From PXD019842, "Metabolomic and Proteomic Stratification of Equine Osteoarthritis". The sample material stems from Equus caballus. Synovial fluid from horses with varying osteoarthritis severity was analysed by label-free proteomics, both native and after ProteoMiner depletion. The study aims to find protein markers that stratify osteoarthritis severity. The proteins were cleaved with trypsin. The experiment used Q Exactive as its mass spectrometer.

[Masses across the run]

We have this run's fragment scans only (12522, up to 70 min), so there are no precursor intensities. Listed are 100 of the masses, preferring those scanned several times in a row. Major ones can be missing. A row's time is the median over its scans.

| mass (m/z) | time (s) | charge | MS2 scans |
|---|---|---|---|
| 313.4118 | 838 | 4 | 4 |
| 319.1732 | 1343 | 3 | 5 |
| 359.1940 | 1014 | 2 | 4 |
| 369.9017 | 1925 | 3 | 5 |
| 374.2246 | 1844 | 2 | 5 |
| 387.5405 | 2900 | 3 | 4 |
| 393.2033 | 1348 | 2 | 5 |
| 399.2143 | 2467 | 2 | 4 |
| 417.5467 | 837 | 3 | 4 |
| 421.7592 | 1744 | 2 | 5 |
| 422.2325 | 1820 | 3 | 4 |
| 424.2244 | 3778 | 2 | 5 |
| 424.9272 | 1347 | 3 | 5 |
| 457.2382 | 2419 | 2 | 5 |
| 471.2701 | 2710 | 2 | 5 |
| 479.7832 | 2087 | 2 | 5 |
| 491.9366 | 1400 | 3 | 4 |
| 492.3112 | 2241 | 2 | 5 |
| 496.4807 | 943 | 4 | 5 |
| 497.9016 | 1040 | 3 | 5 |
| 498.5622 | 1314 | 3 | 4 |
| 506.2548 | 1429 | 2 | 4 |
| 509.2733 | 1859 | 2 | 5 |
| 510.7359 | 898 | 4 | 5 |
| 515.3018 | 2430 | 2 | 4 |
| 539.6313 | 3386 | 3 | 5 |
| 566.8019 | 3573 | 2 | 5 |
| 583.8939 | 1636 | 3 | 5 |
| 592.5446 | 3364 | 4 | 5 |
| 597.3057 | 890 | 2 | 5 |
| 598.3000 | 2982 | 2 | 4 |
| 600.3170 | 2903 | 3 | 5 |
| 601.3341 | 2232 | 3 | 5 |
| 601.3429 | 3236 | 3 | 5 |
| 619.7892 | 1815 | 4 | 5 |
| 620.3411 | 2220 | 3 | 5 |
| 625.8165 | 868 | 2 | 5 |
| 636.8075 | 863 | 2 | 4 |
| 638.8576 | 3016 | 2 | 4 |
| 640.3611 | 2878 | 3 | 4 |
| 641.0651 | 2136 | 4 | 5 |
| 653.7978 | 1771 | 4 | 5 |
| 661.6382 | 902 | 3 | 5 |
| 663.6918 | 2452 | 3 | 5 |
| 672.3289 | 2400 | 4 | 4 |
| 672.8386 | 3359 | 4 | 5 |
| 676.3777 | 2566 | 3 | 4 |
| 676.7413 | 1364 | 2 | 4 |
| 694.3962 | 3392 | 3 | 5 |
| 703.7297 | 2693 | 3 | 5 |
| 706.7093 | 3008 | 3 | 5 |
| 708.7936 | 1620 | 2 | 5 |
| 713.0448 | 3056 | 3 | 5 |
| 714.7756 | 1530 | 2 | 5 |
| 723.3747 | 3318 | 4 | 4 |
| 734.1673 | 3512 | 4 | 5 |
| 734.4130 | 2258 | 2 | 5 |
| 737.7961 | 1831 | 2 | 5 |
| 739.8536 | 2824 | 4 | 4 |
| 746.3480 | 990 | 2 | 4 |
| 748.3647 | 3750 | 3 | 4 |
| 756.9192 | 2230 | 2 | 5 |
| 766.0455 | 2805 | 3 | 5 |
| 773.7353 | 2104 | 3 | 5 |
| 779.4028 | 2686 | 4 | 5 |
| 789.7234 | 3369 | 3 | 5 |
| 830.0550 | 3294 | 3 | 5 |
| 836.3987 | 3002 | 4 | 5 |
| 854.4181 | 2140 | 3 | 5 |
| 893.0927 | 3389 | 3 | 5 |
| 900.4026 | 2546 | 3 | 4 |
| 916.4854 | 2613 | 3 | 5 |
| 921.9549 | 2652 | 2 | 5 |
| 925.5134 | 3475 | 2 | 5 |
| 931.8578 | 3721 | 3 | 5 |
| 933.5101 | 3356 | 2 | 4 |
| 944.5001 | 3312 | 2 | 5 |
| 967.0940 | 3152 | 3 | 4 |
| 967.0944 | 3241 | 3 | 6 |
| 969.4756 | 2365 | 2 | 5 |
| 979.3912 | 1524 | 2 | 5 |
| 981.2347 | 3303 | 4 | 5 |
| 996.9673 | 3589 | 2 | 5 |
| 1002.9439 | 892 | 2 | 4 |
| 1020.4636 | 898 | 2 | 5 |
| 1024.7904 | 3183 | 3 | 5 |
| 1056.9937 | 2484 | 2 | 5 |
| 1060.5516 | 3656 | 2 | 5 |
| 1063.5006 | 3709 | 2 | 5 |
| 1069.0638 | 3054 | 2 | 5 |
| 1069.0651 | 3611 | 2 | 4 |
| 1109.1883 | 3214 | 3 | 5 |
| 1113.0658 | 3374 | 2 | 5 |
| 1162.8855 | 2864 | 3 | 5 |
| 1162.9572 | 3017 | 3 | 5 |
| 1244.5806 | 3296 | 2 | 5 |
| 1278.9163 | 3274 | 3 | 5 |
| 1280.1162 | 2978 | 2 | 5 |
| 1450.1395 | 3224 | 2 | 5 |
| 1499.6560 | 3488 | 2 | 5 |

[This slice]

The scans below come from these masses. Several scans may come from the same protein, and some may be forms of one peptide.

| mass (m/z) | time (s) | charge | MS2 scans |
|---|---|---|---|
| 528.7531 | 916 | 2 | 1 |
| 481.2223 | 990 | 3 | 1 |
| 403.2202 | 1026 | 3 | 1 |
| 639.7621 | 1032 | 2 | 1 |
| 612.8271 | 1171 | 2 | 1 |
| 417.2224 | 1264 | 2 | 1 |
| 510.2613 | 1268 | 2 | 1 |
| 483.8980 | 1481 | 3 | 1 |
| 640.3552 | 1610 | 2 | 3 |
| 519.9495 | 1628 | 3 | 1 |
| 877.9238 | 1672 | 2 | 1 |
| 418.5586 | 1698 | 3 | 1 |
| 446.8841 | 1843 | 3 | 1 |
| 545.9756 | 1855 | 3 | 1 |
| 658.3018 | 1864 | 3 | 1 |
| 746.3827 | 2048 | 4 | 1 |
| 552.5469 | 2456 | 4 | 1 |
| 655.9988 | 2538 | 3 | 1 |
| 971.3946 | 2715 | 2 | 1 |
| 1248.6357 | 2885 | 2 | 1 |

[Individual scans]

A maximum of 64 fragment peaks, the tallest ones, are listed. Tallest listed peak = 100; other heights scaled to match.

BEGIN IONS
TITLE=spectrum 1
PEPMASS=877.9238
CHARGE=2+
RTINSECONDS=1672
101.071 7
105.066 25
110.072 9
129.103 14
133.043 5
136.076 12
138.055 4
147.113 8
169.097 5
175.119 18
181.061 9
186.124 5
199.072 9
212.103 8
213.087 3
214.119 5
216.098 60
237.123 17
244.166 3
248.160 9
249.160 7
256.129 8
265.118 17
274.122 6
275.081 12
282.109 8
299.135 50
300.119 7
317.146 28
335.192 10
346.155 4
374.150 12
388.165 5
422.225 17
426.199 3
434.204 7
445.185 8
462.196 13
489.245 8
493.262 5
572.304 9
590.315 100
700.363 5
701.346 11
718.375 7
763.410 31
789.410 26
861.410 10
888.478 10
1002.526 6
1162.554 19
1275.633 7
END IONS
Peptide call: SQTYIC[+57.0215]NVAQPASSTK
Confidence: 0.75
Fragment ions: 590.315 [y6]; 216.098 [b2]; 299.135 [b3-18]; 317.146 [b3]; 789.410 [y8]; 1162.554 [y11]; 237.123 [int(TY-28)]; 422.225 [y4]; 265.118 [int(TY)]; 129.103 [y1-18]; 462.196 [b4-18]; 374.150 [int(C[+57.0215]NV)]; 275.081 [int(C[+57.0215]N)]; 136.076 [immonium Y]; 701.346 [y7-17]; 335.192 [y3]; 888.478 [y9]; 572.304 [y6-18]; 199.072 [b2-17]; 248.160 [y2]; 147.113 [y1]; 445.185 [int(C[+57.0215]NVA)]; 256.129 [int(PAS)]; 1275.633 [y12]; 718.375 [y7]; 300.119 [b3-17]; 101.071 [immonium Q]; 1002.526 [y10]; 274.122 [int(IC[+57.0215])]; 133.043 [immonium C(cam)]; 493.262 [y5]; 700.363 [y7-18]; 186.124 [int(NV-28)]; 169.097 [int(PA)]; 214.119 [int(NV)]; 388.165 [int(IC[+57.0215]N)]

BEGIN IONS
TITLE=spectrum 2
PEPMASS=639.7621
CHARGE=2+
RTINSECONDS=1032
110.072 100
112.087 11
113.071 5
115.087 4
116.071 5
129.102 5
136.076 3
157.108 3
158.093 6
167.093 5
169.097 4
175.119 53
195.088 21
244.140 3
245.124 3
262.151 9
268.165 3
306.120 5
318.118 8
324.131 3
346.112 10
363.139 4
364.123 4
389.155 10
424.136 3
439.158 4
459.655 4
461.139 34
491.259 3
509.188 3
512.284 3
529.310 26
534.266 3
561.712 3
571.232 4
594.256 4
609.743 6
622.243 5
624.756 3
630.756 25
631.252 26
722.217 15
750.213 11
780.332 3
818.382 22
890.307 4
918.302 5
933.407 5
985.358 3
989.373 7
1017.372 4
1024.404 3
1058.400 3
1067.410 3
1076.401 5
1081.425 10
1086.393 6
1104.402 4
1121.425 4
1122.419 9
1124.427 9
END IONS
Peptide call: HGEDC[+57.0215]EPAVSR + a sodium ion in place of a proton (+21.982 Da) (site open)
Confidence: 0.90
Protein: Histidine-rich glycoprotein (hrg, A0A915VF08)
Fragment ions: 110.072 [immonium H]; 175.119 [y1]; 461.139 [b4]; 529.310 [y5]; 631.252 [precursor-17(2+)]; 630.756 [precursor-18(2+)]; 818.382 [y7]; 195.088 [b2]; 722.217 [a6]; 112.087 [immonium R-17]; 750.213 [b6]; 346.112 [b3]; 1124.427 [y10-17]; 262.151 [y2]; 318.118 [a3]; 989.373 [a9]; 158.093 [y1-17]; 1086.393 [b10-18]; 167.093 [a2]; 918.302 [b8]; 933.407 [y8]; 1076.401 [a10]; 890.307 [a8]; 459.655 [b8(2+)]; 1017.372 [b9]; 571.232 [y10(2+)]; 1104.402 [b10]; 169.097 [int(PA)]; 157.108 [y1-18]; 245.124 [y2-17]; 1067.410 [y9-17]; 509.188 [b9(2+)]; 512.284 [y5-17]; 424.136 [b7(2+)]; 244.140 [y2-18]; 268.165 [int(PAV)]

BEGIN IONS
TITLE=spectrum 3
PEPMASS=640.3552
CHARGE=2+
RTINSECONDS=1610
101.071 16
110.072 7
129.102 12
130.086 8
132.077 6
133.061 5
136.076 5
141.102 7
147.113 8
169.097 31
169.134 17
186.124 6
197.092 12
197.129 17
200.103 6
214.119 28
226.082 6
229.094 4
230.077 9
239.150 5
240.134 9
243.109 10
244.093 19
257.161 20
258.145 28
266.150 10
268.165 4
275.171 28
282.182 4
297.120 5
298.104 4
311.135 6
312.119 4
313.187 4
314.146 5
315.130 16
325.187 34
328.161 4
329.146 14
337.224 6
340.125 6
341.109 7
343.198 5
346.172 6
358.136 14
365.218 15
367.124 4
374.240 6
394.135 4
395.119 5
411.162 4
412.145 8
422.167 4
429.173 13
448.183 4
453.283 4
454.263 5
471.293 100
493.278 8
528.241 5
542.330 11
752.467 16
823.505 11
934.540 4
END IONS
Peptide call: VNN[+0.9840]QALPAPVQK
Confidence: 0.95
Protein: a variant or close relative of Immunoglobulin heavy constant mu (IGHM, A0A5F5PLA4)
Fragment ions: 471.293 [y4]; 325.187 [int(PVQ)]; 169.097 [int(PA)]; 275.171 [y2]; 258.145 [y2-17]; 214.119 [b2]; 257.161 [y2-18]; 244.093 [int(N[+0.9840]Q)]; 169.134 [int(PV-28)]; 197.129 [int(PV)]; 315.130 [int(N[+0.9840]QA)]; 101.071 [immonium Q]; 752.467 [y7]; 365.218 [int(PAPV)]; 358.136 [int(NN[+0.9840]Q)]; 329.146 [b3]; 429.173 [int(NN[+0.9840]QA)]; 197.092 [b2-17]; 129.102 [y1-18]; 542.330 [y5]; 823.505 [y8]; 266.150 [int(PAP)]; 230.077 [int(NN[+0.9840])]; 493.278 [int(PAPVQ)]; 147.113 [y1]; 130.086 [y1-17]; 141.102 [int(PA-28)]; 311.135 [b3-18]; 374.240 [y3]; 186.124 [a2]; 200.103 [int(QA)]; 528.241 [b5]; 454.263 [y4-17]; 282.182 [int(ALP)]; 453.283 [y4-18]; 313.187 [int(QAL)]; 312.119 [b3-17]; 934.540 [y9-17]; 268.165 [int(APV)]

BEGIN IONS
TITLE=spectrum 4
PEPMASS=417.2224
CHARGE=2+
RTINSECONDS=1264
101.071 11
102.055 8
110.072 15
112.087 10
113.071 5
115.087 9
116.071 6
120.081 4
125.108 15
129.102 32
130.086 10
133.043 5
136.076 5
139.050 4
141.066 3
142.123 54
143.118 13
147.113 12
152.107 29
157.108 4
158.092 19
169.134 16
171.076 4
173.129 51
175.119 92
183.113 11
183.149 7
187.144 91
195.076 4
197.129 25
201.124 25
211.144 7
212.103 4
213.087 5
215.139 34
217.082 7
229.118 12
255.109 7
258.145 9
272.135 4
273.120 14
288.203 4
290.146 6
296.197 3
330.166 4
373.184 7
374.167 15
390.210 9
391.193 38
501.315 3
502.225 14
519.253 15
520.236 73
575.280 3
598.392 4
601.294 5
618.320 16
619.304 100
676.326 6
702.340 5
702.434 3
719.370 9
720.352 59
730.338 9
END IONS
Peptide call: LTVETN[+0.9840]R
Confidence: 0.99
Protein: Immunoglobulin heavy constant mu (IGHM, A0A5F5PLA4)
Fragment ions: 619.304 [y5]; 175.119 [y1]; 187.144 [a2]; 520.236 [y4]; 720.352 [y6]; 173.129 [int(TV-28)]; 391.193 [y3]; 215.139 [b2]; 197.129 [b2-18]; 201.124 [int(TV)]; 158.092 [y1-17]; 374.167 [y3-17]; 273.120 [y2-17]; 502.225 [y4-18]; 229.118 [int(VE)]; 183.113 [int(TV-18)]; 112.087 [immonium R-17]; 102.055 [immonium E]; 217.082 [int(TN[+0.9840])]; 373.184 [y3-18]; 290.146 [y2]; 601.294 [y5-18]; 702.340 [y6-18]; 330.166 [int(TVE)]; 157.108 [y1-18]; 272.135 [y2-18]; 296.197 [b3-18]

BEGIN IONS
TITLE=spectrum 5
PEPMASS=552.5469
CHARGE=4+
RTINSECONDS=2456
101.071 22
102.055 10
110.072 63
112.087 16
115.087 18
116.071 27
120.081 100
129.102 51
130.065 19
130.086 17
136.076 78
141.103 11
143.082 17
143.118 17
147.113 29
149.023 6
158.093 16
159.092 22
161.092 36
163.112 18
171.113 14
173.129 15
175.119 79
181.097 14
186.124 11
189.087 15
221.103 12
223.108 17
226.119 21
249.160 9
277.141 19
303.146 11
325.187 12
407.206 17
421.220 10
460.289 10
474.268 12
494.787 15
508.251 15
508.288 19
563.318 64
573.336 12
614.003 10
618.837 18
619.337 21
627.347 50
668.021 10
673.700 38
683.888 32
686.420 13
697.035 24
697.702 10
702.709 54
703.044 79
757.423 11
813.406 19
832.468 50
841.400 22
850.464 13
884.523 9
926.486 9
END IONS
Peptide call: TSYRWFLQHRPQVGYIR
Confidence: 0.99
Protein: Cartilage oligomeric matrix protein (COMP, F6U3D3)
Fragment ions: 120.081 [immonium F]; 175.119 [y1]; 703.044 [y16(3+) 13C]; 136.076 [immonium Y]; 563.318 [y9(2+)]; 110.072 [immonium H]; 702.709 [y16(3+)]; 627.347 [y10(2+)]; 832.468 [y7]; 673.700 [y15(3+)]; 161.092 [a2]; 683.888 [y11(2+)]; 159.092 [immonium W]; 841.400 [b6]; 101.071 [immonium Q]; 619.337 [y10-17(2+) 13C]; 226.119 [int(PQ)]; 508.288 [y4]; 813.406 [a6]; 618.837 [y10-17(2+)]; 407.206 [b9(3+)]; 158.093 [y1-17]; 112.087 [immonium R-17]; 508.251 [b4]; 494.787 [y8(2+)]; 189.087 [b2]; 850.464 [y13(2+)]; 325.187 [int(PQV)]; 757.423 [y12(2+)]

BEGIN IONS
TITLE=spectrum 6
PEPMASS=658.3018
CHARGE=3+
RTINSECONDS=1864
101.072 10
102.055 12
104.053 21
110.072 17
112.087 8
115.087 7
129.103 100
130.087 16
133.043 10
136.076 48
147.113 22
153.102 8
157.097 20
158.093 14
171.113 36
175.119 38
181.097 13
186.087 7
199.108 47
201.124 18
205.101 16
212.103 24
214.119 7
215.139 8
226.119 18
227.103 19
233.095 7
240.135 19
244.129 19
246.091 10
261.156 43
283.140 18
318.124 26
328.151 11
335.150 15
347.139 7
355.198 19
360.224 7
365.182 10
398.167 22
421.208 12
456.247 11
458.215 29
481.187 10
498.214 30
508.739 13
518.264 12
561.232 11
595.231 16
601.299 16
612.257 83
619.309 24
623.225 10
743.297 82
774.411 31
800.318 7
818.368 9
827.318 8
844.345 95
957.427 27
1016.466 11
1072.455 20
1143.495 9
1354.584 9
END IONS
Peptide call: TPEKYPNADLTMNYC[+57.0215]R
Confidence: 0.99
Protein: Plasminogen (PLG, A0A9L0SQ87)
Fragment ions: 844.345 [y6]; 612.257 [y4]; 743.297 [y5]; 136.076 [immonium Y]; 199.108 [b2]; 175.119 [y1]; 171.113 [a2]; 498.214 [y3]; 957.427 [y7]; 318.124 [y2-17]; 619.309 [b5]; 212.103 [int(PN)]; 398.167 [int(PNAD)]; 104.053 [immonium M]; 1072.455 [y8]; 355.198 [int(PEK)]; 227.103 [int(PE)]; 283.140 [int(PNA)]; 205.101 [int(TM-28)]; 601.299 [b5-18]; 595.231 [y4-17]; 335.150 [y2]; 158.093 [y1-17]; 508.739 [b9(2+)]; 181.097 [b2-18]; 518.264 [int(PEKY)]; 102.055 [immonium E]; 421.208 [int(EKY)]; 1016.466 [b9]; 328.151 [b3]; 456.247 [b4]; 133.043 [immonium C(cam)]; 246.091 [int(MN)]; 481.187 [y3-17]; 1354.584 [y11]; 1143.495 [y9]; 827.318 [y6-17]; 112.087 [immonium R-17]; 215.139 [int(LT)]; 186.087 [int(NA)]; 233.095 [int(TM)]; 347.139 [int(TMN)]

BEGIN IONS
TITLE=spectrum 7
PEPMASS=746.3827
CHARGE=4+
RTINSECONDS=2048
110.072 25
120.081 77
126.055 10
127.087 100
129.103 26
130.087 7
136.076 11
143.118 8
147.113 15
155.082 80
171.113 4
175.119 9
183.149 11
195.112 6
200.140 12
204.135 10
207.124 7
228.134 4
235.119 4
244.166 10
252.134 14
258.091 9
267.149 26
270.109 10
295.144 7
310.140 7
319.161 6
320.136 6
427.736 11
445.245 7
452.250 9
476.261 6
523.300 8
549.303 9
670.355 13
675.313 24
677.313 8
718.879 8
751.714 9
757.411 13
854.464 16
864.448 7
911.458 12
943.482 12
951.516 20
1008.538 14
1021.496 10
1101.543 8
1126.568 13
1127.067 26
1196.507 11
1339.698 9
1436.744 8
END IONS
Peptide call: GPPPDGPLPLGPC[+57.0215]PHGPPPHGPPPHGPPPR
Confidence: 0.90
Protein: Histidine-rich glycoprotein (hrg, A0A915VF08)
Fragment ions: 127.087 [a2]; 155.082 [b2]; 1127.067 [y22(2+) 13C]; 110.072 [immonium H]; 951.516 [y9]; 854.464 [y8]; 252.134 [b3]; 1008.538 [y10]; 757.411 [y7]; 1126.568 [y22(2+)]; 670.355 [y13(2+)]; 943.482 [y28(3+)]; 427.736 [y8(2+)]; 270.109 [int(PDG)]; 1021.496 [y20(2+)]; 1339.698 [y13]; 175.119 [y1]; 258.091 [int(PC[+57.0215])]; 1436.744 [y14]; 718.879 [y14(2+)]; 143.118 [int(LG-28)]; 523.300 [y5]; 310.140 [int(PPD)]; 207.124 [int(PH-28)]; 864.448 [y17(2+)]; 476.261 [y9(2+)]; 195.112 [int(PP)]; 171.113 [int(LG)]; 235.119 [int(PH)]

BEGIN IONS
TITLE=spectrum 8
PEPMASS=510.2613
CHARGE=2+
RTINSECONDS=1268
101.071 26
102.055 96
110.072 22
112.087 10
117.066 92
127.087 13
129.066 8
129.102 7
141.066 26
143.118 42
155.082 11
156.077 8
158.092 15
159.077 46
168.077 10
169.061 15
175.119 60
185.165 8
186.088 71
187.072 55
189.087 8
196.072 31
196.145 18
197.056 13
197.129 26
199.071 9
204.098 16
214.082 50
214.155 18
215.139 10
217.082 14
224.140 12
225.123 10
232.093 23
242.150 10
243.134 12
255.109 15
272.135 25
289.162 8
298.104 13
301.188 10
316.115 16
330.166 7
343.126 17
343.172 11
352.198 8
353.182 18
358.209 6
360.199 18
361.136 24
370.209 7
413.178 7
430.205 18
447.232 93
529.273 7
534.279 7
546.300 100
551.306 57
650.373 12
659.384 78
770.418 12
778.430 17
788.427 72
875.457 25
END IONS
Peptide call: [+57.0215]-SSELVSANR
Confidence: 0.90
Protein: Antithrombin-III (SERPINC1, A0A9L0S3J2)
Fragment ions: 546.300 [y5]; 102.055 [immonium E]; 447.232 [y4]; 117.066 [a1]; 659.384 [y6]; 788.427 [y7]; 186.088 [int(AN)]; 175.119 [y1]; 214.082 [b2-18]; 159.077 [int(SA)]; 141.066 [int(SA-18)]; 272.135 [y2-17]; 875.457 [y8]; 361.136 [b3]; 232.093 [b2]; 360.199 [y3]; 430.205 [y4-17]; 343.126 [b3-18]; 204.098 [a2]; 158.092 [y1-17]; 217.082 [int(SE)]; 770.418 [y7-18]; 243.134 [int(EL)]; 343.172 [y3-17]; 215.139 [int(EL-28)]; 112.087 [immonium R-17]; 225.123 [int(EL-18)]; 199.071 [int(SE-18)]; 189.087 [int(SE-28)]; 289.162 [y2]; 529.273 [y5-17]; 330.166 [int(SEL)]

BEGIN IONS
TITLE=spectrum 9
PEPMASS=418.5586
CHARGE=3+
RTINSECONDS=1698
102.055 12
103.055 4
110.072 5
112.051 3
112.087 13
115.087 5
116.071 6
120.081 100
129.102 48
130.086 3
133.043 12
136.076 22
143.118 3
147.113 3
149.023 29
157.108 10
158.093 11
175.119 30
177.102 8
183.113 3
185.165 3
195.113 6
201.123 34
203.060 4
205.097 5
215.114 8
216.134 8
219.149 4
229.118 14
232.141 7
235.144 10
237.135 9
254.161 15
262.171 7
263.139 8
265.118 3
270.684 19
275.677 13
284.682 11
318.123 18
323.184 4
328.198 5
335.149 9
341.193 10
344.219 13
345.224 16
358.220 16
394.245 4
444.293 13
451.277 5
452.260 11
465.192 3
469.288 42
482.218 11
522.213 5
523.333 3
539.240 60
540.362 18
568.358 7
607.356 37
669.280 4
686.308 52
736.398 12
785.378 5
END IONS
Peptide call: RPSKVFGFC[+57.0215]R
Confidence: 0.99
Protein: Histidine-rich glycoprotein (hrg, A0A915VF08)
Fragment ions: 120.081 [immonium F]; 539.240 [y4]; 686.308 [y5]; 469.288 [b4]; 175.119 [y1]; 540.362 [a5]; 318.123 [y2-17]; 358.220 [b6(2+)]; 254.161 [b2]; 112.087 [immonium R-17]; 275.677 [b5-18(2+)]; 133.043 [immonium C(cam)]; 482.218 [y3]; 452.260 [b4-17]; 284.682 [b5(2+)]; 158.093 [y1-17]; 157.108 [y1-18]; 341.193 [b3]; 335.149 [y2]; 237.135 [b2-17]; 177.102 [int(FG-28)]; 216.134 [int(SK)]; 568.358 [b5]; 451.277 [b4-18]; 785.378 [y6]; 205.097 [int(FG)]; 522.213 [y4-17]; 669.280 [y5-17]; 323.184 [b3-18]; 465.192 [y3-17]

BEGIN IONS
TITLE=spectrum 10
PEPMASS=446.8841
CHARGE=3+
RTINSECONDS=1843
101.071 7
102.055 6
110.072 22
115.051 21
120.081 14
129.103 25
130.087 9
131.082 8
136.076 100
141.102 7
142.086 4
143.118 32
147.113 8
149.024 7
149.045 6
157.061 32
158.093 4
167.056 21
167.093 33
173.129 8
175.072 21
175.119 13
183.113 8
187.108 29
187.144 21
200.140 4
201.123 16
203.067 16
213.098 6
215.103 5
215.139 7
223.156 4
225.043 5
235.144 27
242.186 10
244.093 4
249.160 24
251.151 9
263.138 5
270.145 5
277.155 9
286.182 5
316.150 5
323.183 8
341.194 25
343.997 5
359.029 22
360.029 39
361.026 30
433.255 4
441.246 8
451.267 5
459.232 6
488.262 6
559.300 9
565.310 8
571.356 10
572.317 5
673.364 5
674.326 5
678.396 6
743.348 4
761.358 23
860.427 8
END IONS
Peptide call: SDLYVSDAFH[+57.0215]K
Confidence: 0.90
Protein: Antithrombin-III (SERPINC1, A0A9L0S3J2)
Fragment ions: 136.076 [immonium Y]; 129.103 [y1-18]; 341.194 [y2]; 761.358 [y6]; 110.072 [immonium H]; 175.072 [a2]; 203.067 [b2]; 120.081 [immonium F]; 130.087 [y1-17]; 559.300 [y4]; 323.183 [y2-18]; 860.427 [y7]; 147.113 [y1]; 488.262 [y3]; 316.150 [b3]; 674.326 [y5]; 743.348 [y6-18]

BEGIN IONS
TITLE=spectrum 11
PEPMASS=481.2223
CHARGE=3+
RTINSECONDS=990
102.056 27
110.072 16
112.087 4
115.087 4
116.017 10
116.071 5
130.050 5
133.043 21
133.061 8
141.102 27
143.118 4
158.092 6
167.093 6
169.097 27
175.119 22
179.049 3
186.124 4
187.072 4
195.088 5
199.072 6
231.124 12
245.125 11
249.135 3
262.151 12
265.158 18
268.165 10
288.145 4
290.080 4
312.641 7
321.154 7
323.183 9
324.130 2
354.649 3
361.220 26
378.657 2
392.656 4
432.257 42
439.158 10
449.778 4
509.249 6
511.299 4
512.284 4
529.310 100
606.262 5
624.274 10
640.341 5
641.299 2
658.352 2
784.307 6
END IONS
Compared with scan 2, this peptide measures about 163.14 Da heavier. Recurring here: that scan's y1, y2 and y5. Moved by the same mass: that scan's b3 to 509.249 (b4 here), b4 to 624.274 (b5 here).
Peptide call: [+57.0215]-KHGEDC[+57.0215]EPAVSR
Confidence: 0.90
Protein: Histidine-rich glycoprotein (hrg, A0A915VF08)
Fragment ions: 529.310 [y5]; 432.257 [y4]; 169.097 [int(PA)]; 141.102 [int(PA-28)]; 102.056 [immonium E]; 361.220 [y3]; 175.119 [y1]; 133.043 [immonium C(cam)]; 265.158 [y5(2+)]; 110.072 [immonium H]; 262.151 [y2]; 245.125 [y2-17]; 624.274 [b5]; 268.165 [int(PAV)]; 439.158 [int(HGED)]; 323.183 [b2]; 312.641 [b5(2+)]; 784.307 [b6]; 509.249 [b4]; 167.093 [int(HG-28)]; 158.092 [y1-17]; 195.088 [int(HG)]; 606.262 [b5-18]; 640.341 [y6-18]; 512.284 [y5-17]; 290.080 [int(C[+57.0215]E)]; 392.656 [b6(2+)]; 112.087 [immonium R-17]; 511.299 [y5-18]; 187.072 [int(GE)]; 186.124 [b1]; 324.130 [int(HGE)]; 658.352 [y6]

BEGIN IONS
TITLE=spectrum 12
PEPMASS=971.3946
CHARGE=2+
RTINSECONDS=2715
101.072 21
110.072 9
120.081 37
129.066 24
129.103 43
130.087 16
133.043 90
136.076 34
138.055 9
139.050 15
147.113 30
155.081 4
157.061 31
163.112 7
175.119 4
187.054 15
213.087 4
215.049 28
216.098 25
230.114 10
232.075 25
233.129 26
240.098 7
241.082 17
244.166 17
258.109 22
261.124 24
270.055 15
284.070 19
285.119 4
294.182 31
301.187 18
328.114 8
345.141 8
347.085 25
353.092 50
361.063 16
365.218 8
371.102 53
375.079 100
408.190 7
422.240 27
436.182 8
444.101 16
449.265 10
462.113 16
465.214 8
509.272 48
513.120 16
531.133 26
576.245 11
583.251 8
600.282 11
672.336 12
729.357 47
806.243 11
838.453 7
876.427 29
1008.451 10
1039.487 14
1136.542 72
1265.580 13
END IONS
Peptide call: C[+39.9949]AC[+57.0215]SSQEPYFGYSGAFK
Confidence: 0.75
Protein: Transferrin (TF, F6PKE1), if the peptide is right
Fragment ions: 375.079 [b3]; 133.043 [immonium C(cam)]; 1136.542 [y10]; 509.272 [y5]; 729.357 [y7]; 129.103 [y1-18]; 120.081 [immonium F]; 136.076 [immonium Y]; 294.182 [y2]; 147.113 [y1]; 876.427 [y8]; 215.049 [b2]; 422.240 [y4]; 233.129 [int(PY-28)]; 531.133 [b5-18]; 232.075 [int(AC[+57.0215])]; 347.085 [a3]; 216.098 [int(SQ)]; 129.066 [int(GA)]; 261.124 [int(PY)]; 258.109 [int(QE)]; 101.072 [immonium Q]; 462.113 [b4]; 444.101 [b4-18]; 130.087 [y1-17]; 187.054 [a2]; 1039.487 [y9]; 1265.580 [y11]; 672.336 [y6]; 806.243 [b7]; 230.114 [int(QE-28)]; 465.214 [int(PYFG)]; 345.141 [int(SQE)]; 365.218 [y3]; 240.098 [int(QE-18)]; 408.190 [int(PYF)]

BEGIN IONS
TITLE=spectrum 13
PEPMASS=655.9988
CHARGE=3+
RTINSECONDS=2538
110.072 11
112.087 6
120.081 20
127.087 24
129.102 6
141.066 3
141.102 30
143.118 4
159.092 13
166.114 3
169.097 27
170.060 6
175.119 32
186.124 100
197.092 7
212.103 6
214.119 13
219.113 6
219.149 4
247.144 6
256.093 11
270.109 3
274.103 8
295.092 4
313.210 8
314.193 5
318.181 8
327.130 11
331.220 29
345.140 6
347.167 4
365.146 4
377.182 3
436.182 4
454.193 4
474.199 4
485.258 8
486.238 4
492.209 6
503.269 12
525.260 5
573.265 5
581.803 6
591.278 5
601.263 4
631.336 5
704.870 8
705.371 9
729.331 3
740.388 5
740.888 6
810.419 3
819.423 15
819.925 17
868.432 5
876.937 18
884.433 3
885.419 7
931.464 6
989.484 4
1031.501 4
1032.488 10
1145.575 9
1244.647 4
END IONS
Peptide call: NVDGTAFVIFGVQDGDRR
Confidence: 0.99
Protein: Complement C3 (C3, A0A9L0RG95)
Fragment ions: 186.124 [a2]; 175.119 [y1]; 331.220 [y2]; 120.081 [immonium F]; 876.937 [y16(2+)]; 819.925 [y15(2+) 13C]; 819.423 [y15(2+)]; 214.119 [b2]; 503.269 [y4]; 256.093 [int(DGT-18)]; 1032.488 [y9-17]; 705.371 [y12(2+) 13C]; 1145.575 [y10-17]; 274.103 [int(DGT)]; 704.870 [y12(2+)]; 485.258 [y4-18]; 313.210 [y2-18]; 318.181 [int(AFV)]; 885.419 [y8-17]; 197.092 [b2-17]; 581.803 [y10(2+)]; 345.140 [int(DGTA)]; 219.113 [int(AF)]; 740.888 [y13(2+) 13C]; 112.087 [immonium R-17]; 247.144 [int(FV)]; 631.336 [y11(2+)]; 868.432 [y16-17(2+)]; 314.193 [y2-17]; 740.388 [y13(2+)]; 525.260 [y9(2+)]; 1031.501 [y9-18]; 219.149 [int(FV-28)]; 486.238 [y4-17]; 1244.647 [y11-17]; 601.263 [y5-17]; 377.182 [int(GTAF)]; 884.433 [y8-18]; 166.114 [y2(2+)]; 729.331 [y6-17]; 810.419 [y15-18(2+)]

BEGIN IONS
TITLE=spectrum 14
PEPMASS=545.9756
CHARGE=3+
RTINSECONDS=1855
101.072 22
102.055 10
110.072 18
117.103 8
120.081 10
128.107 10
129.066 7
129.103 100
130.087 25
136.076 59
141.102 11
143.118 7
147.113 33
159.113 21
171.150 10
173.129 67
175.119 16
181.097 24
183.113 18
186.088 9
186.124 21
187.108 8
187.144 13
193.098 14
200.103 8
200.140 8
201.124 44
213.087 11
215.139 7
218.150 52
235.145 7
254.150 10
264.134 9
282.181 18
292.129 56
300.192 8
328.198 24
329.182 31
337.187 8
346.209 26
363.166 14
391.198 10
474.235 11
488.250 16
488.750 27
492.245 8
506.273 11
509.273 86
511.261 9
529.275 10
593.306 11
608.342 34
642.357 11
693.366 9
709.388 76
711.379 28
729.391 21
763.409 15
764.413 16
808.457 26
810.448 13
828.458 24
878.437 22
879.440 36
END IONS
Peptide call: GKGQGTLSVVTVYQAK
Confidence: 0.99
Protein: a variant or close relative of Complement C3 (C3, A0A9L0RG95)
Fragment ions: 129.103 [y1-18]; 509.273 [y4]; 709.388 [y6]; 136.076 [immonium Y]; 292.129 [int(YQ)]; 218.150 [y2]; 201.124 [y2-17]; 608.342 [y5]; 147.113 [y1]; 329.182 [y3-17]; 711.379 [b8-18]; 808.457 [y7]; 346.209 [y3]; 130.087 [y1-17]; 328.198 [y3-18]; 828.458 [b9]; 101.072 [immonium Q]; 186.124 [b2]; 729.391 [b8]; 159.113 [int(SV-28)]; 282.181 [int(LSV-18)]; 363.166 [int(YQA)]; 187.144 [int(TL-28)]; 810.448 [b9-18]; 642.357 [b7]; 506.273 [b11-17(2+)]; 391.198 [int(VYQ)]; 529.275 [b6]; 511.261 [b6-18]; 264.134 [int(YQ-28)]; 186.088 [int(GQ)]; 492.245 [y4-17]; 300.192 [int(LSV)]; 187.108 [int(SV)]; 200.140 [y2-18]; 200.103 [int(QA)]; 215.139 [int(TL)]

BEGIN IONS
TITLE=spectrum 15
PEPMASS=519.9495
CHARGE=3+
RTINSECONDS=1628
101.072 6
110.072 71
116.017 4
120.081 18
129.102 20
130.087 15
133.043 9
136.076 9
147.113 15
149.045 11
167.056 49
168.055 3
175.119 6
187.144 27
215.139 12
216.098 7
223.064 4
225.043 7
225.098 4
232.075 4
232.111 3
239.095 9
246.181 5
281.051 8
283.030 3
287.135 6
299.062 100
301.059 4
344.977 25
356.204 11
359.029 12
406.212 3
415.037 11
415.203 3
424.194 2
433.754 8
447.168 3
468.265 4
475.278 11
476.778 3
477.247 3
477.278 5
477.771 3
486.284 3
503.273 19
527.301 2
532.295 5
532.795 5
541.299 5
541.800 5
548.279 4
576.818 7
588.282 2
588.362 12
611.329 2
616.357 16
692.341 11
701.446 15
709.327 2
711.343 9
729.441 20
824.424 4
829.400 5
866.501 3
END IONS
Peptide call: RAQFILHSQAC[+57.0215]VK
Confidence: 0.99
Protein: Complement C3 (C3, A0A9L0RG95)
Fragment ions: 110.072 [immonium H]; 729.441 [b6]; 129.102 [y1-18]; 503.273 [b4]; 120.081 [immonium F]; 616.357 [b5]; 130.087 [y1-17]; 147.113 [y1]; 701.446 [a6]; 588.362 [a5]; 356.204 [b3]; 475.278 [a4]; 692.341 [y6]; 133.043 [immonium C(cam)]; 433.754 [b7(2+)]; 576.818 [b10(2+)]; 287.135 [int(SQA)]; 101.072 [immonium Q]; 541.800 [b9(2+) 13C]; 532.795 [b9-18(2+) 13C]; 532.295 [b9-18(2+)]; 541.299 [b9(2+)]; 829.400 [y7]; 246.181 [y2]; 468.265 [b8-18(2+)]; 866.501 [b7]; 406.212 [y3]; 477.247 [y4]; 447.168 [int(SQAC[+57.0215])]; 415.203 [y7(2+)]; 588.282 [y5-17]; 424.194 [int(HSQA)]

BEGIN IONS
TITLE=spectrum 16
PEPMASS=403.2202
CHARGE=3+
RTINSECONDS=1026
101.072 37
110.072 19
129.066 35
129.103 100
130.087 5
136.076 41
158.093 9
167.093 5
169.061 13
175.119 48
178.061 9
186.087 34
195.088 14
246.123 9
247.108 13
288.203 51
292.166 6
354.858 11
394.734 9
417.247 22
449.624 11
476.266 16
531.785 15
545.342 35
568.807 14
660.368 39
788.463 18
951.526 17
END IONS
Peptide call: AGQYKDKELR
Confidence: 0.99
Protein: Complement C3 (C3, A0A9L0RG95)
Fragment ions: 288.203 [y2]; 175.119 [y1]; 136.076 [immonium Y]; 660.368 [y5]; 101.072 [a2]; 129.066 [b2]; 545.342 [y4]; 186.087 [int(GQ)]; 417.247 [y3]; 788.463 [y6]; 951.526 [y7]; 476.266 [y7(2+)]; 531.785 [y8-17(2+)]; 568.807 [y9(2+)]; 394.734 [y6(2+)]; 158.093 [y1-17]; 292.166 [int(YK)]

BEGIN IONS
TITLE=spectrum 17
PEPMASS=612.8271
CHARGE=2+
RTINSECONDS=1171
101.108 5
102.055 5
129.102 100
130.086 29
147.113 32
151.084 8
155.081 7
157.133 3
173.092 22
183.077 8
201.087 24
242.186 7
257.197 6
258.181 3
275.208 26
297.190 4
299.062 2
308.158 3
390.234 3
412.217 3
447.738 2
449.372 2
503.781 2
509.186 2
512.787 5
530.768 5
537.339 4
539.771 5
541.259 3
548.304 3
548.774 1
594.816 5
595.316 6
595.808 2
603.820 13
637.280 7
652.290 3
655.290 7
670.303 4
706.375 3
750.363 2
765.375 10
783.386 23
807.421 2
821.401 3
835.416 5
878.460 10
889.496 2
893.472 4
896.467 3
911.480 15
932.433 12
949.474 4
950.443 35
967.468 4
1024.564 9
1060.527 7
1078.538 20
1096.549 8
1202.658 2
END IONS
Peptide call: EALKLEEDKK with a sodium ion in place of a proton (+21.982 Da); the site is not settled
Confidence: 0.90
Protein: Complement C3 (C3, A0A9L0RG95)
Fragment ions: 129.102 [y1-18]; 950.443 [b8]; 147.113 [y1]; 130.086 [y1-17]; 275.208 [y2]; 201.087 [b2]; 783.386 [y6]; 173.092 [a2]; 1078.538 [b9]; 911.480 [y7]; 603.820 [precursor-18(2+)]; 932.433 [b8-18]; 765.375 [y6-18]; 1024.564 [y8]; 183.077 [b2-18]; 242.186 [int(LK)]; 1060.527 [b9-18]; 257.197 [y2-18]; 101.108 [immonium K]; 102.055 [a1]; 530.768 [b9-18(2+)]; 512.787 [y8(2+)]; 835.416 [b7]; 539.771 [b9(2+)]; 893.472 [y7-18]; 670.303 [y5]; 537.339 [b5-18]; 541.259 [y4]; 548.304 [y9(2+)]; 258.181 [y2-17]; 652.290 [y5-18]; 390.234 [y3]; 503.781 [y8-18(2+)]; 807.421 [a7]; 509.186 [int(LEE[+21.9819]D)]

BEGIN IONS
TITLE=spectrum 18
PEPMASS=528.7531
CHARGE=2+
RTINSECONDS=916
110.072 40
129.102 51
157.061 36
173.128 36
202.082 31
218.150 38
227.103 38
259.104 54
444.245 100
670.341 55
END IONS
Peptide call: SNGQPEPEAK
Confidence: 0.99
Protein: Immunoglobulin heavy constant mu (IGHM, A0A5F5PLA4)
Fragment ions: 444.245 [y4]; 670.341 [y6]; 259.104 [b3]; 129.102 [y1-18]; 227.103 [int(PE)]; 218.150 [y2]; 202.082 [b2]

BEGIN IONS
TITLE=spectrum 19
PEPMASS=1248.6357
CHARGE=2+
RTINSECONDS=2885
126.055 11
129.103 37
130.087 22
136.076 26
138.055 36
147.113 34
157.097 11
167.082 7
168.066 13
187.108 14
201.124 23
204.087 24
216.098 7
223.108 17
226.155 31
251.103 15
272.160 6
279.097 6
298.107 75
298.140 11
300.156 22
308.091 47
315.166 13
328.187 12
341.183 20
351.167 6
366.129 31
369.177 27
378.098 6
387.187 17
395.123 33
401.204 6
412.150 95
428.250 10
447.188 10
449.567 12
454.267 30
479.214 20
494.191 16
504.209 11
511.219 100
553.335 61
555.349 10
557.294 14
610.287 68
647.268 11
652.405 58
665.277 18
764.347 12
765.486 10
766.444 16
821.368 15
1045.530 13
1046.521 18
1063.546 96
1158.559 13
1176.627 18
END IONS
Peptide call: ADLSYDVGVSALEIPKDIVVNC[+47.9847]K
Confidence: 0.90
Protein: Histidine-rich glycoprotein (hrg, A0A915VF08)
Fragment ions: 511.219 [y4]; 1063.546 [y9]; 412.150 [y3]; 298.107 [y2]; 610.287 [y5]; 553.335 [int(PKDIV)]; 652.405 [int(PKDIVV)]; 129.103 [y1-18]; 147.113 [y1]; 395.123 [y3-17]; 366.129 [int(SYD)]; 226.155 [int(PK)]; 454.267 [int(IPKD)]; 369.177 [b4-18]; 136.076 [immonium Y]; 201.124 [int(LS)]; 300.156 [b3]; 130.087 [y1-17]; 341.183 [int(PKD)]; 479.214 [int(DLSY)]; 1046.521 [y9-17]; 1176.627 [y10]; 665.277 [b6]; 223.108 [int(SY-28)]; 387.187 [b4]; 494.191 [y4-17]; 821.368 [b8]; 251.103 [int(SY)]; 187.108 [int(VS)]; 1045.530 [y9-18]; 315.166 [int(GVSA)]; 764.347 [b7]; 328.187 [int(DIV)]; 157.097 [int(VG)]; 647.268 [b6-18]; 401.204 [int(SALE)]; 272.160 [a3]; 279.097 [int(YD)]

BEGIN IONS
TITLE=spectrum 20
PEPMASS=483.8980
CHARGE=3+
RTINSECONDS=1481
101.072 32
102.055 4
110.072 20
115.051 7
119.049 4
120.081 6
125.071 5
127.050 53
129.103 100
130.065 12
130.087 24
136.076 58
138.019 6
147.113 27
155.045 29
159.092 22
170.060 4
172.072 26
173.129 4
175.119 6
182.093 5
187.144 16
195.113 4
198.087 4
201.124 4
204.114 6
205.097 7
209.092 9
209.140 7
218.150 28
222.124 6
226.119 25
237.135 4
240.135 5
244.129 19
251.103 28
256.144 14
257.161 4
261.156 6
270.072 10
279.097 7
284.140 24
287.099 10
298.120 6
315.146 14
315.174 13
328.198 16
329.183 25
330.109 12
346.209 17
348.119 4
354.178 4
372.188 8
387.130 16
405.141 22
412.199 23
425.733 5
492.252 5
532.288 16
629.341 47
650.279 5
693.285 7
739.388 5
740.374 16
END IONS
Peptide call: GNDYDKQPWQAK
Confidence: 0.99
Protein: Complement factor B (CFB, A0A3Q2IDD2)
Fragment ions: 129.103 [y1-18]; 136.076 [immonium Y]; 629.341 [y5]; 101.072 [immonium Q]; 155.045 [b2-17]; 218.150 [y2]; 147.113 [y1]; 172.072 [b2]; 329.183 [y3-17]; 130.087 [y1-17]; 412.199 [int(QPW)]; 159.092 [immonium W]; 346.209 [y3]; 532.288 [y4]; 740.374 [y6-17]; 328.198 [y3-18]; 315.174 [y5(2+)]; 270.072 [b3-17]; 287.099 [b3]; 372.188 [int(DKQ)]; 693.285 [b6]; 492.252 [y8-17(2+)]; 201.124 [y2-17]

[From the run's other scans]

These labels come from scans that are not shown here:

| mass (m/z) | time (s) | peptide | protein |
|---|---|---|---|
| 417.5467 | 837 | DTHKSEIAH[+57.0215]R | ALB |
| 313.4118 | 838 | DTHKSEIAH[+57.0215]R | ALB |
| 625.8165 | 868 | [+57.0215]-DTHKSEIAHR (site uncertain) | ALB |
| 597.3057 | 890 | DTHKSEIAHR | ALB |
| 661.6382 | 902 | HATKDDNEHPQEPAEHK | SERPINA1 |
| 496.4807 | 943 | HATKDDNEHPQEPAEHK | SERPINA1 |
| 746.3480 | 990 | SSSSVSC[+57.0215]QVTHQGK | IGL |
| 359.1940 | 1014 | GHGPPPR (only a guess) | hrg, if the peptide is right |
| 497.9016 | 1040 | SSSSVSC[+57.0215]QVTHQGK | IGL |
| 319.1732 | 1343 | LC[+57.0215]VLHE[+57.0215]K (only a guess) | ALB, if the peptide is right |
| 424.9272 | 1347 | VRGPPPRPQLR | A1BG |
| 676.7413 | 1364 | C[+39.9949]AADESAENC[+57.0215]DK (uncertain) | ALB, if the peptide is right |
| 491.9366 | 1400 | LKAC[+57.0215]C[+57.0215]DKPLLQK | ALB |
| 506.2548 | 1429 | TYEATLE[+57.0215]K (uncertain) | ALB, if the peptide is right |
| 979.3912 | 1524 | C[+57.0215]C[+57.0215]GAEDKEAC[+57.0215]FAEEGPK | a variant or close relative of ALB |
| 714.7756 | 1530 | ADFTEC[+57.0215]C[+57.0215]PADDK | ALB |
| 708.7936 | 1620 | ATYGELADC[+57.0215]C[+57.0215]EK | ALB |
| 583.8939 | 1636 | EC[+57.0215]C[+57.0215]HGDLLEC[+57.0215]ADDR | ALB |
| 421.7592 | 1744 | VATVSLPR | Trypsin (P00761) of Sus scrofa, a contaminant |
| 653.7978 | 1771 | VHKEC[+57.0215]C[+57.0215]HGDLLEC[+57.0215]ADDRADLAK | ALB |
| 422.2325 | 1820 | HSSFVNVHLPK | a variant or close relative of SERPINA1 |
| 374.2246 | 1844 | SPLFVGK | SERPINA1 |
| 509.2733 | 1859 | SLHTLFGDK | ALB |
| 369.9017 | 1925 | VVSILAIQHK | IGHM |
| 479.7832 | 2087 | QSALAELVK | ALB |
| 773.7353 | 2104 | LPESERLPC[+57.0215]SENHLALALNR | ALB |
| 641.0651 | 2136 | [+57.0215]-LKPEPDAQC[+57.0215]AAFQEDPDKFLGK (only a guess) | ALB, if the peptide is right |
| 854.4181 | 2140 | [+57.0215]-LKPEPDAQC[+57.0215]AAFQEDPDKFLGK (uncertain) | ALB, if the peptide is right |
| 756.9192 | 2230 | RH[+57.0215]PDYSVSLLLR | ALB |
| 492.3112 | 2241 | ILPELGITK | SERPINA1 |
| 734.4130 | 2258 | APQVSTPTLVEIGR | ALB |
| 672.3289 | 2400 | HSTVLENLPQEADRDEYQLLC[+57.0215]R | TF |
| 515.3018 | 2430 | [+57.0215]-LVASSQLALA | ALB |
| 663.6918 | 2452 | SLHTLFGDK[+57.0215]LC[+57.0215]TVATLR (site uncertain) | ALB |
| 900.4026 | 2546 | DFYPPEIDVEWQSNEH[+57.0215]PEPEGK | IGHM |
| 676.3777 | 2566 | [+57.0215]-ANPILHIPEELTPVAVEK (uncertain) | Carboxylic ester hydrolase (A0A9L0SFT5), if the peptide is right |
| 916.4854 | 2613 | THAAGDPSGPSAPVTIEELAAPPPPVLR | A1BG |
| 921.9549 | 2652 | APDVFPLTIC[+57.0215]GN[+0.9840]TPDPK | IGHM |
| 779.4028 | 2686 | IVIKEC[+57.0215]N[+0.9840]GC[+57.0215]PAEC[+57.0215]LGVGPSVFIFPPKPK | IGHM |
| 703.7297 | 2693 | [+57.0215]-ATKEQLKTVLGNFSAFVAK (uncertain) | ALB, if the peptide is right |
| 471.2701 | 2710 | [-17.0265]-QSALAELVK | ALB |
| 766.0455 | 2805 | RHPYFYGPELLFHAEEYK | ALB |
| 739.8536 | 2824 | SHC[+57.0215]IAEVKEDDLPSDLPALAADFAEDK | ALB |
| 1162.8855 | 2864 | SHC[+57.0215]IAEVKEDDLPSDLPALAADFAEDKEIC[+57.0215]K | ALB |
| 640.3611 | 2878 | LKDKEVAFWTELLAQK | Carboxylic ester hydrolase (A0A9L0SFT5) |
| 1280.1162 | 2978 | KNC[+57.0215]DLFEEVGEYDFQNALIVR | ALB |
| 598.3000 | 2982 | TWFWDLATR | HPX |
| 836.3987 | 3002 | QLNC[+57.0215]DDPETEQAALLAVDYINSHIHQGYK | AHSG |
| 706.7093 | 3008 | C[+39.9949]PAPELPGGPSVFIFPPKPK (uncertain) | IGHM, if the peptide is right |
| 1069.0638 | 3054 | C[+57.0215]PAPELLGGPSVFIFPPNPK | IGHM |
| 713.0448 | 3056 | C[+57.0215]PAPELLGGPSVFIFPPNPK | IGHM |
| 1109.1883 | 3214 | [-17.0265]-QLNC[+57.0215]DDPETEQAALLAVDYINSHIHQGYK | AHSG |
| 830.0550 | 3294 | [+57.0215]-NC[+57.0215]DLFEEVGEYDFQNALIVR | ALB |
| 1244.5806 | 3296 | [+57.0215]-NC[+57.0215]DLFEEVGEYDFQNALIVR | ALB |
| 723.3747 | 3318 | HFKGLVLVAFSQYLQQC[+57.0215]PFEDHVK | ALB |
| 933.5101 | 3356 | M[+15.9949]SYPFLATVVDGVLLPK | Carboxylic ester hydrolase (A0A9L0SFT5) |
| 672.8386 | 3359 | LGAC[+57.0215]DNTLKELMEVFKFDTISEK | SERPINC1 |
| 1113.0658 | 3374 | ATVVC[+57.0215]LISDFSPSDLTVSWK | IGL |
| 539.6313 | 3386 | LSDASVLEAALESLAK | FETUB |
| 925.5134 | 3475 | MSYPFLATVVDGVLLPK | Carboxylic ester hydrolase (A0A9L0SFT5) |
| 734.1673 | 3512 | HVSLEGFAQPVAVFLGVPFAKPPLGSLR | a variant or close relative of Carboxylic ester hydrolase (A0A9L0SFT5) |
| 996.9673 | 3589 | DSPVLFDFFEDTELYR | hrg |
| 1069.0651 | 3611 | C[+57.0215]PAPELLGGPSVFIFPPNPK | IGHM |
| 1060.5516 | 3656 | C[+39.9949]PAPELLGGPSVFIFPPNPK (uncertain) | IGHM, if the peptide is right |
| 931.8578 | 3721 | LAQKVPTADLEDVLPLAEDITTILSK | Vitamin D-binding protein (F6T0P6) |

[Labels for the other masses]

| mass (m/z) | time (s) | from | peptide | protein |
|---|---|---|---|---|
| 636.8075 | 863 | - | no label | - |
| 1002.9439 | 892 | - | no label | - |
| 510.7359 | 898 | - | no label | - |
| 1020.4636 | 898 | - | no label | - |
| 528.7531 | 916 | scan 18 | SNGQPEPEAK | IGHM |
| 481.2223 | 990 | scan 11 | [+57.0215]-KHGEDC[+57.0215]EPAVSR | hrg |
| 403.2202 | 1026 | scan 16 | AGQYKDKELR | Complement C3 (A0A9L0RG95) |
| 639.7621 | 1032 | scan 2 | HGEDC[+57.0215]EPAVSR and a sodium ion in place of a proton (+21.982 Da), position not fixed by the fragments | hrg |
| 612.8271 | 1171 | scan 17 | EALKLEEDKK + a sodium ion in place of a proton (+21.982 Da) (site open) | Complement C3 (A0A9L0RG95) |
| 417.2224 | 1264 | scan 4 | LTVETN[+0.9840]R | IGHM |
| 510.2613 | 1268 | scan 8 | [+57.0215]-SSELVSANR | SERPINC1 |
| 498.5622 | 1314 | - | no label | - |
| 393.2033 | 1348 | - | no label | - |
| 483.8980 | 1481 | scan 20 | GNDYDKQPWQAK | CFB |
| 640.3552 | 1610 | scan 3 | VNN[+0.9840]QALPAPVQK | a variant or close relative of IGHM |
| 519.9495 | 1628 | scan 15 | RAQFILHSQAC[+57.0215]VK | Complement C3 (A0A9L0RG95) |
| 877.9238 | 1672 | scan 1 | SQTYIC[+57.0215]NVAQPASSTK (uncertain) | - |
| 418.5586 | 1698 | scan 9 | RPSKVFGFC[+57.0215]R | hrg |
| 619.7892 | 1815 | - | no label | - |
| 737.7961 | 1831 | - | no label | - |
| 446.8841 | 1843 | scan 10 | SDLYVSDAFH[+57.0215]K | SERPINC1 |
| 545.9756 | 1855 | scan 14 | GKGQGTLSVVTVYQAK | a variant or close relative of Complement C3 (A0A9L0RG95) |
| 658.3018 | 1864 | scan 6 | TPEKYPNADLTMNYC[+57.0215]R | PLG |
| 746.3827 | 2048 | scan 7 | GPPPDGPLPLGPC[+57.0215]PHGPPPHGPPPHGPPPR | hrg |
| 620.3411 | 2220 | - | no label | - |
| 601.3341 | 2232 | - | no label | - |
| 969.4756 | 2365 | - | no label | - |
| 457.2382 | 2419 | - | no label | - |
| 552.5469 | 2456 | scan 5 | TSYRWFLQHRPQVGYIR | COMP |
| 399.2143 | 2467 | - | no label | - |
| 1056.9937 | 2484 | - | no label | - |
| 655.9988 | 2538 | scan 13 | NVDGTAFVIFGVQDGDRR | Complement C3 (A0A9L0RG95) |
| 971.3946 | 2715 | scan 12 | C[+39.9949]AC[+57.0215]SSQEPYFGYSGAFK (uncertain) | Transferrin (F6PKE1), if the peptide is right |
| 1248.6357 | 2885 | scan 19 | ADLSYDVGVSALEIPKDIVVNC[+47.9847]K | hrg |
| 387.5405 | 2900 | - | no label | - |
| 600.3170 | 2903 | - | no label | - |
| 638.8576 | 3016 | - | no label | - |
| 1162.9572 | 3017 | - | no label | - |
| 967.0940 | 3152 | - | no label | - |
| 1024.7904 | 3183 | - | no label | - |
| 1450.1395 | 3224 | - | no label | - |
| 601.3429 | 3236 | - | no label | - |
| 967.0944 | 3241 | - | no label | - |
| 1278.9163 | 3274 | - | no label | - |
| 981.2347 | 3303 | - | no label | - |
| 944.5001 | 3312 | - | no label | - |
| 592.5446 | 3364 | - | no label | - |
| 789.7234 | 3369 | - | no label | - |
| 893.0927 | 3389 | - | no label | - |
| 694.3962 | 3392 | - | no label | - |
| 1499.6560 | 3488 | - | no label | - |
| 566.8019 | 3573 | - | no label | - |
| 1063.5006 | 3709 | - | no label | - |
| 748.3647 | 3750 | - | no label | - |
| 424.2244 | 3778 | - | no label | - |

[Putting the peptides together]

- Scans 2, 7, 9, 11 and 19: 5 peptides of Histidine-rich glycoprotein (hrg, A0A915VF08). These scans cover residues 87-98, 213-245 and 324-353 of its 509 residues.
- Scans 3, 4 and 18: 3 peptides of Immunoglobulin heavy constant mu (IGHM, A0A5F5PLA4) or of its close relatives.
- Scans 8 and 10: 2 peptides of Antithrombin-III (SERPINC1, A0A9L0S3J2). These scans cover residues 231-239 and 454-464 of its 524 residues.
- Scans 13, 14, 15, 16 and 17: 5 peptides of Complement C3 (C3, A0A9L0RG95) or of its close relatives.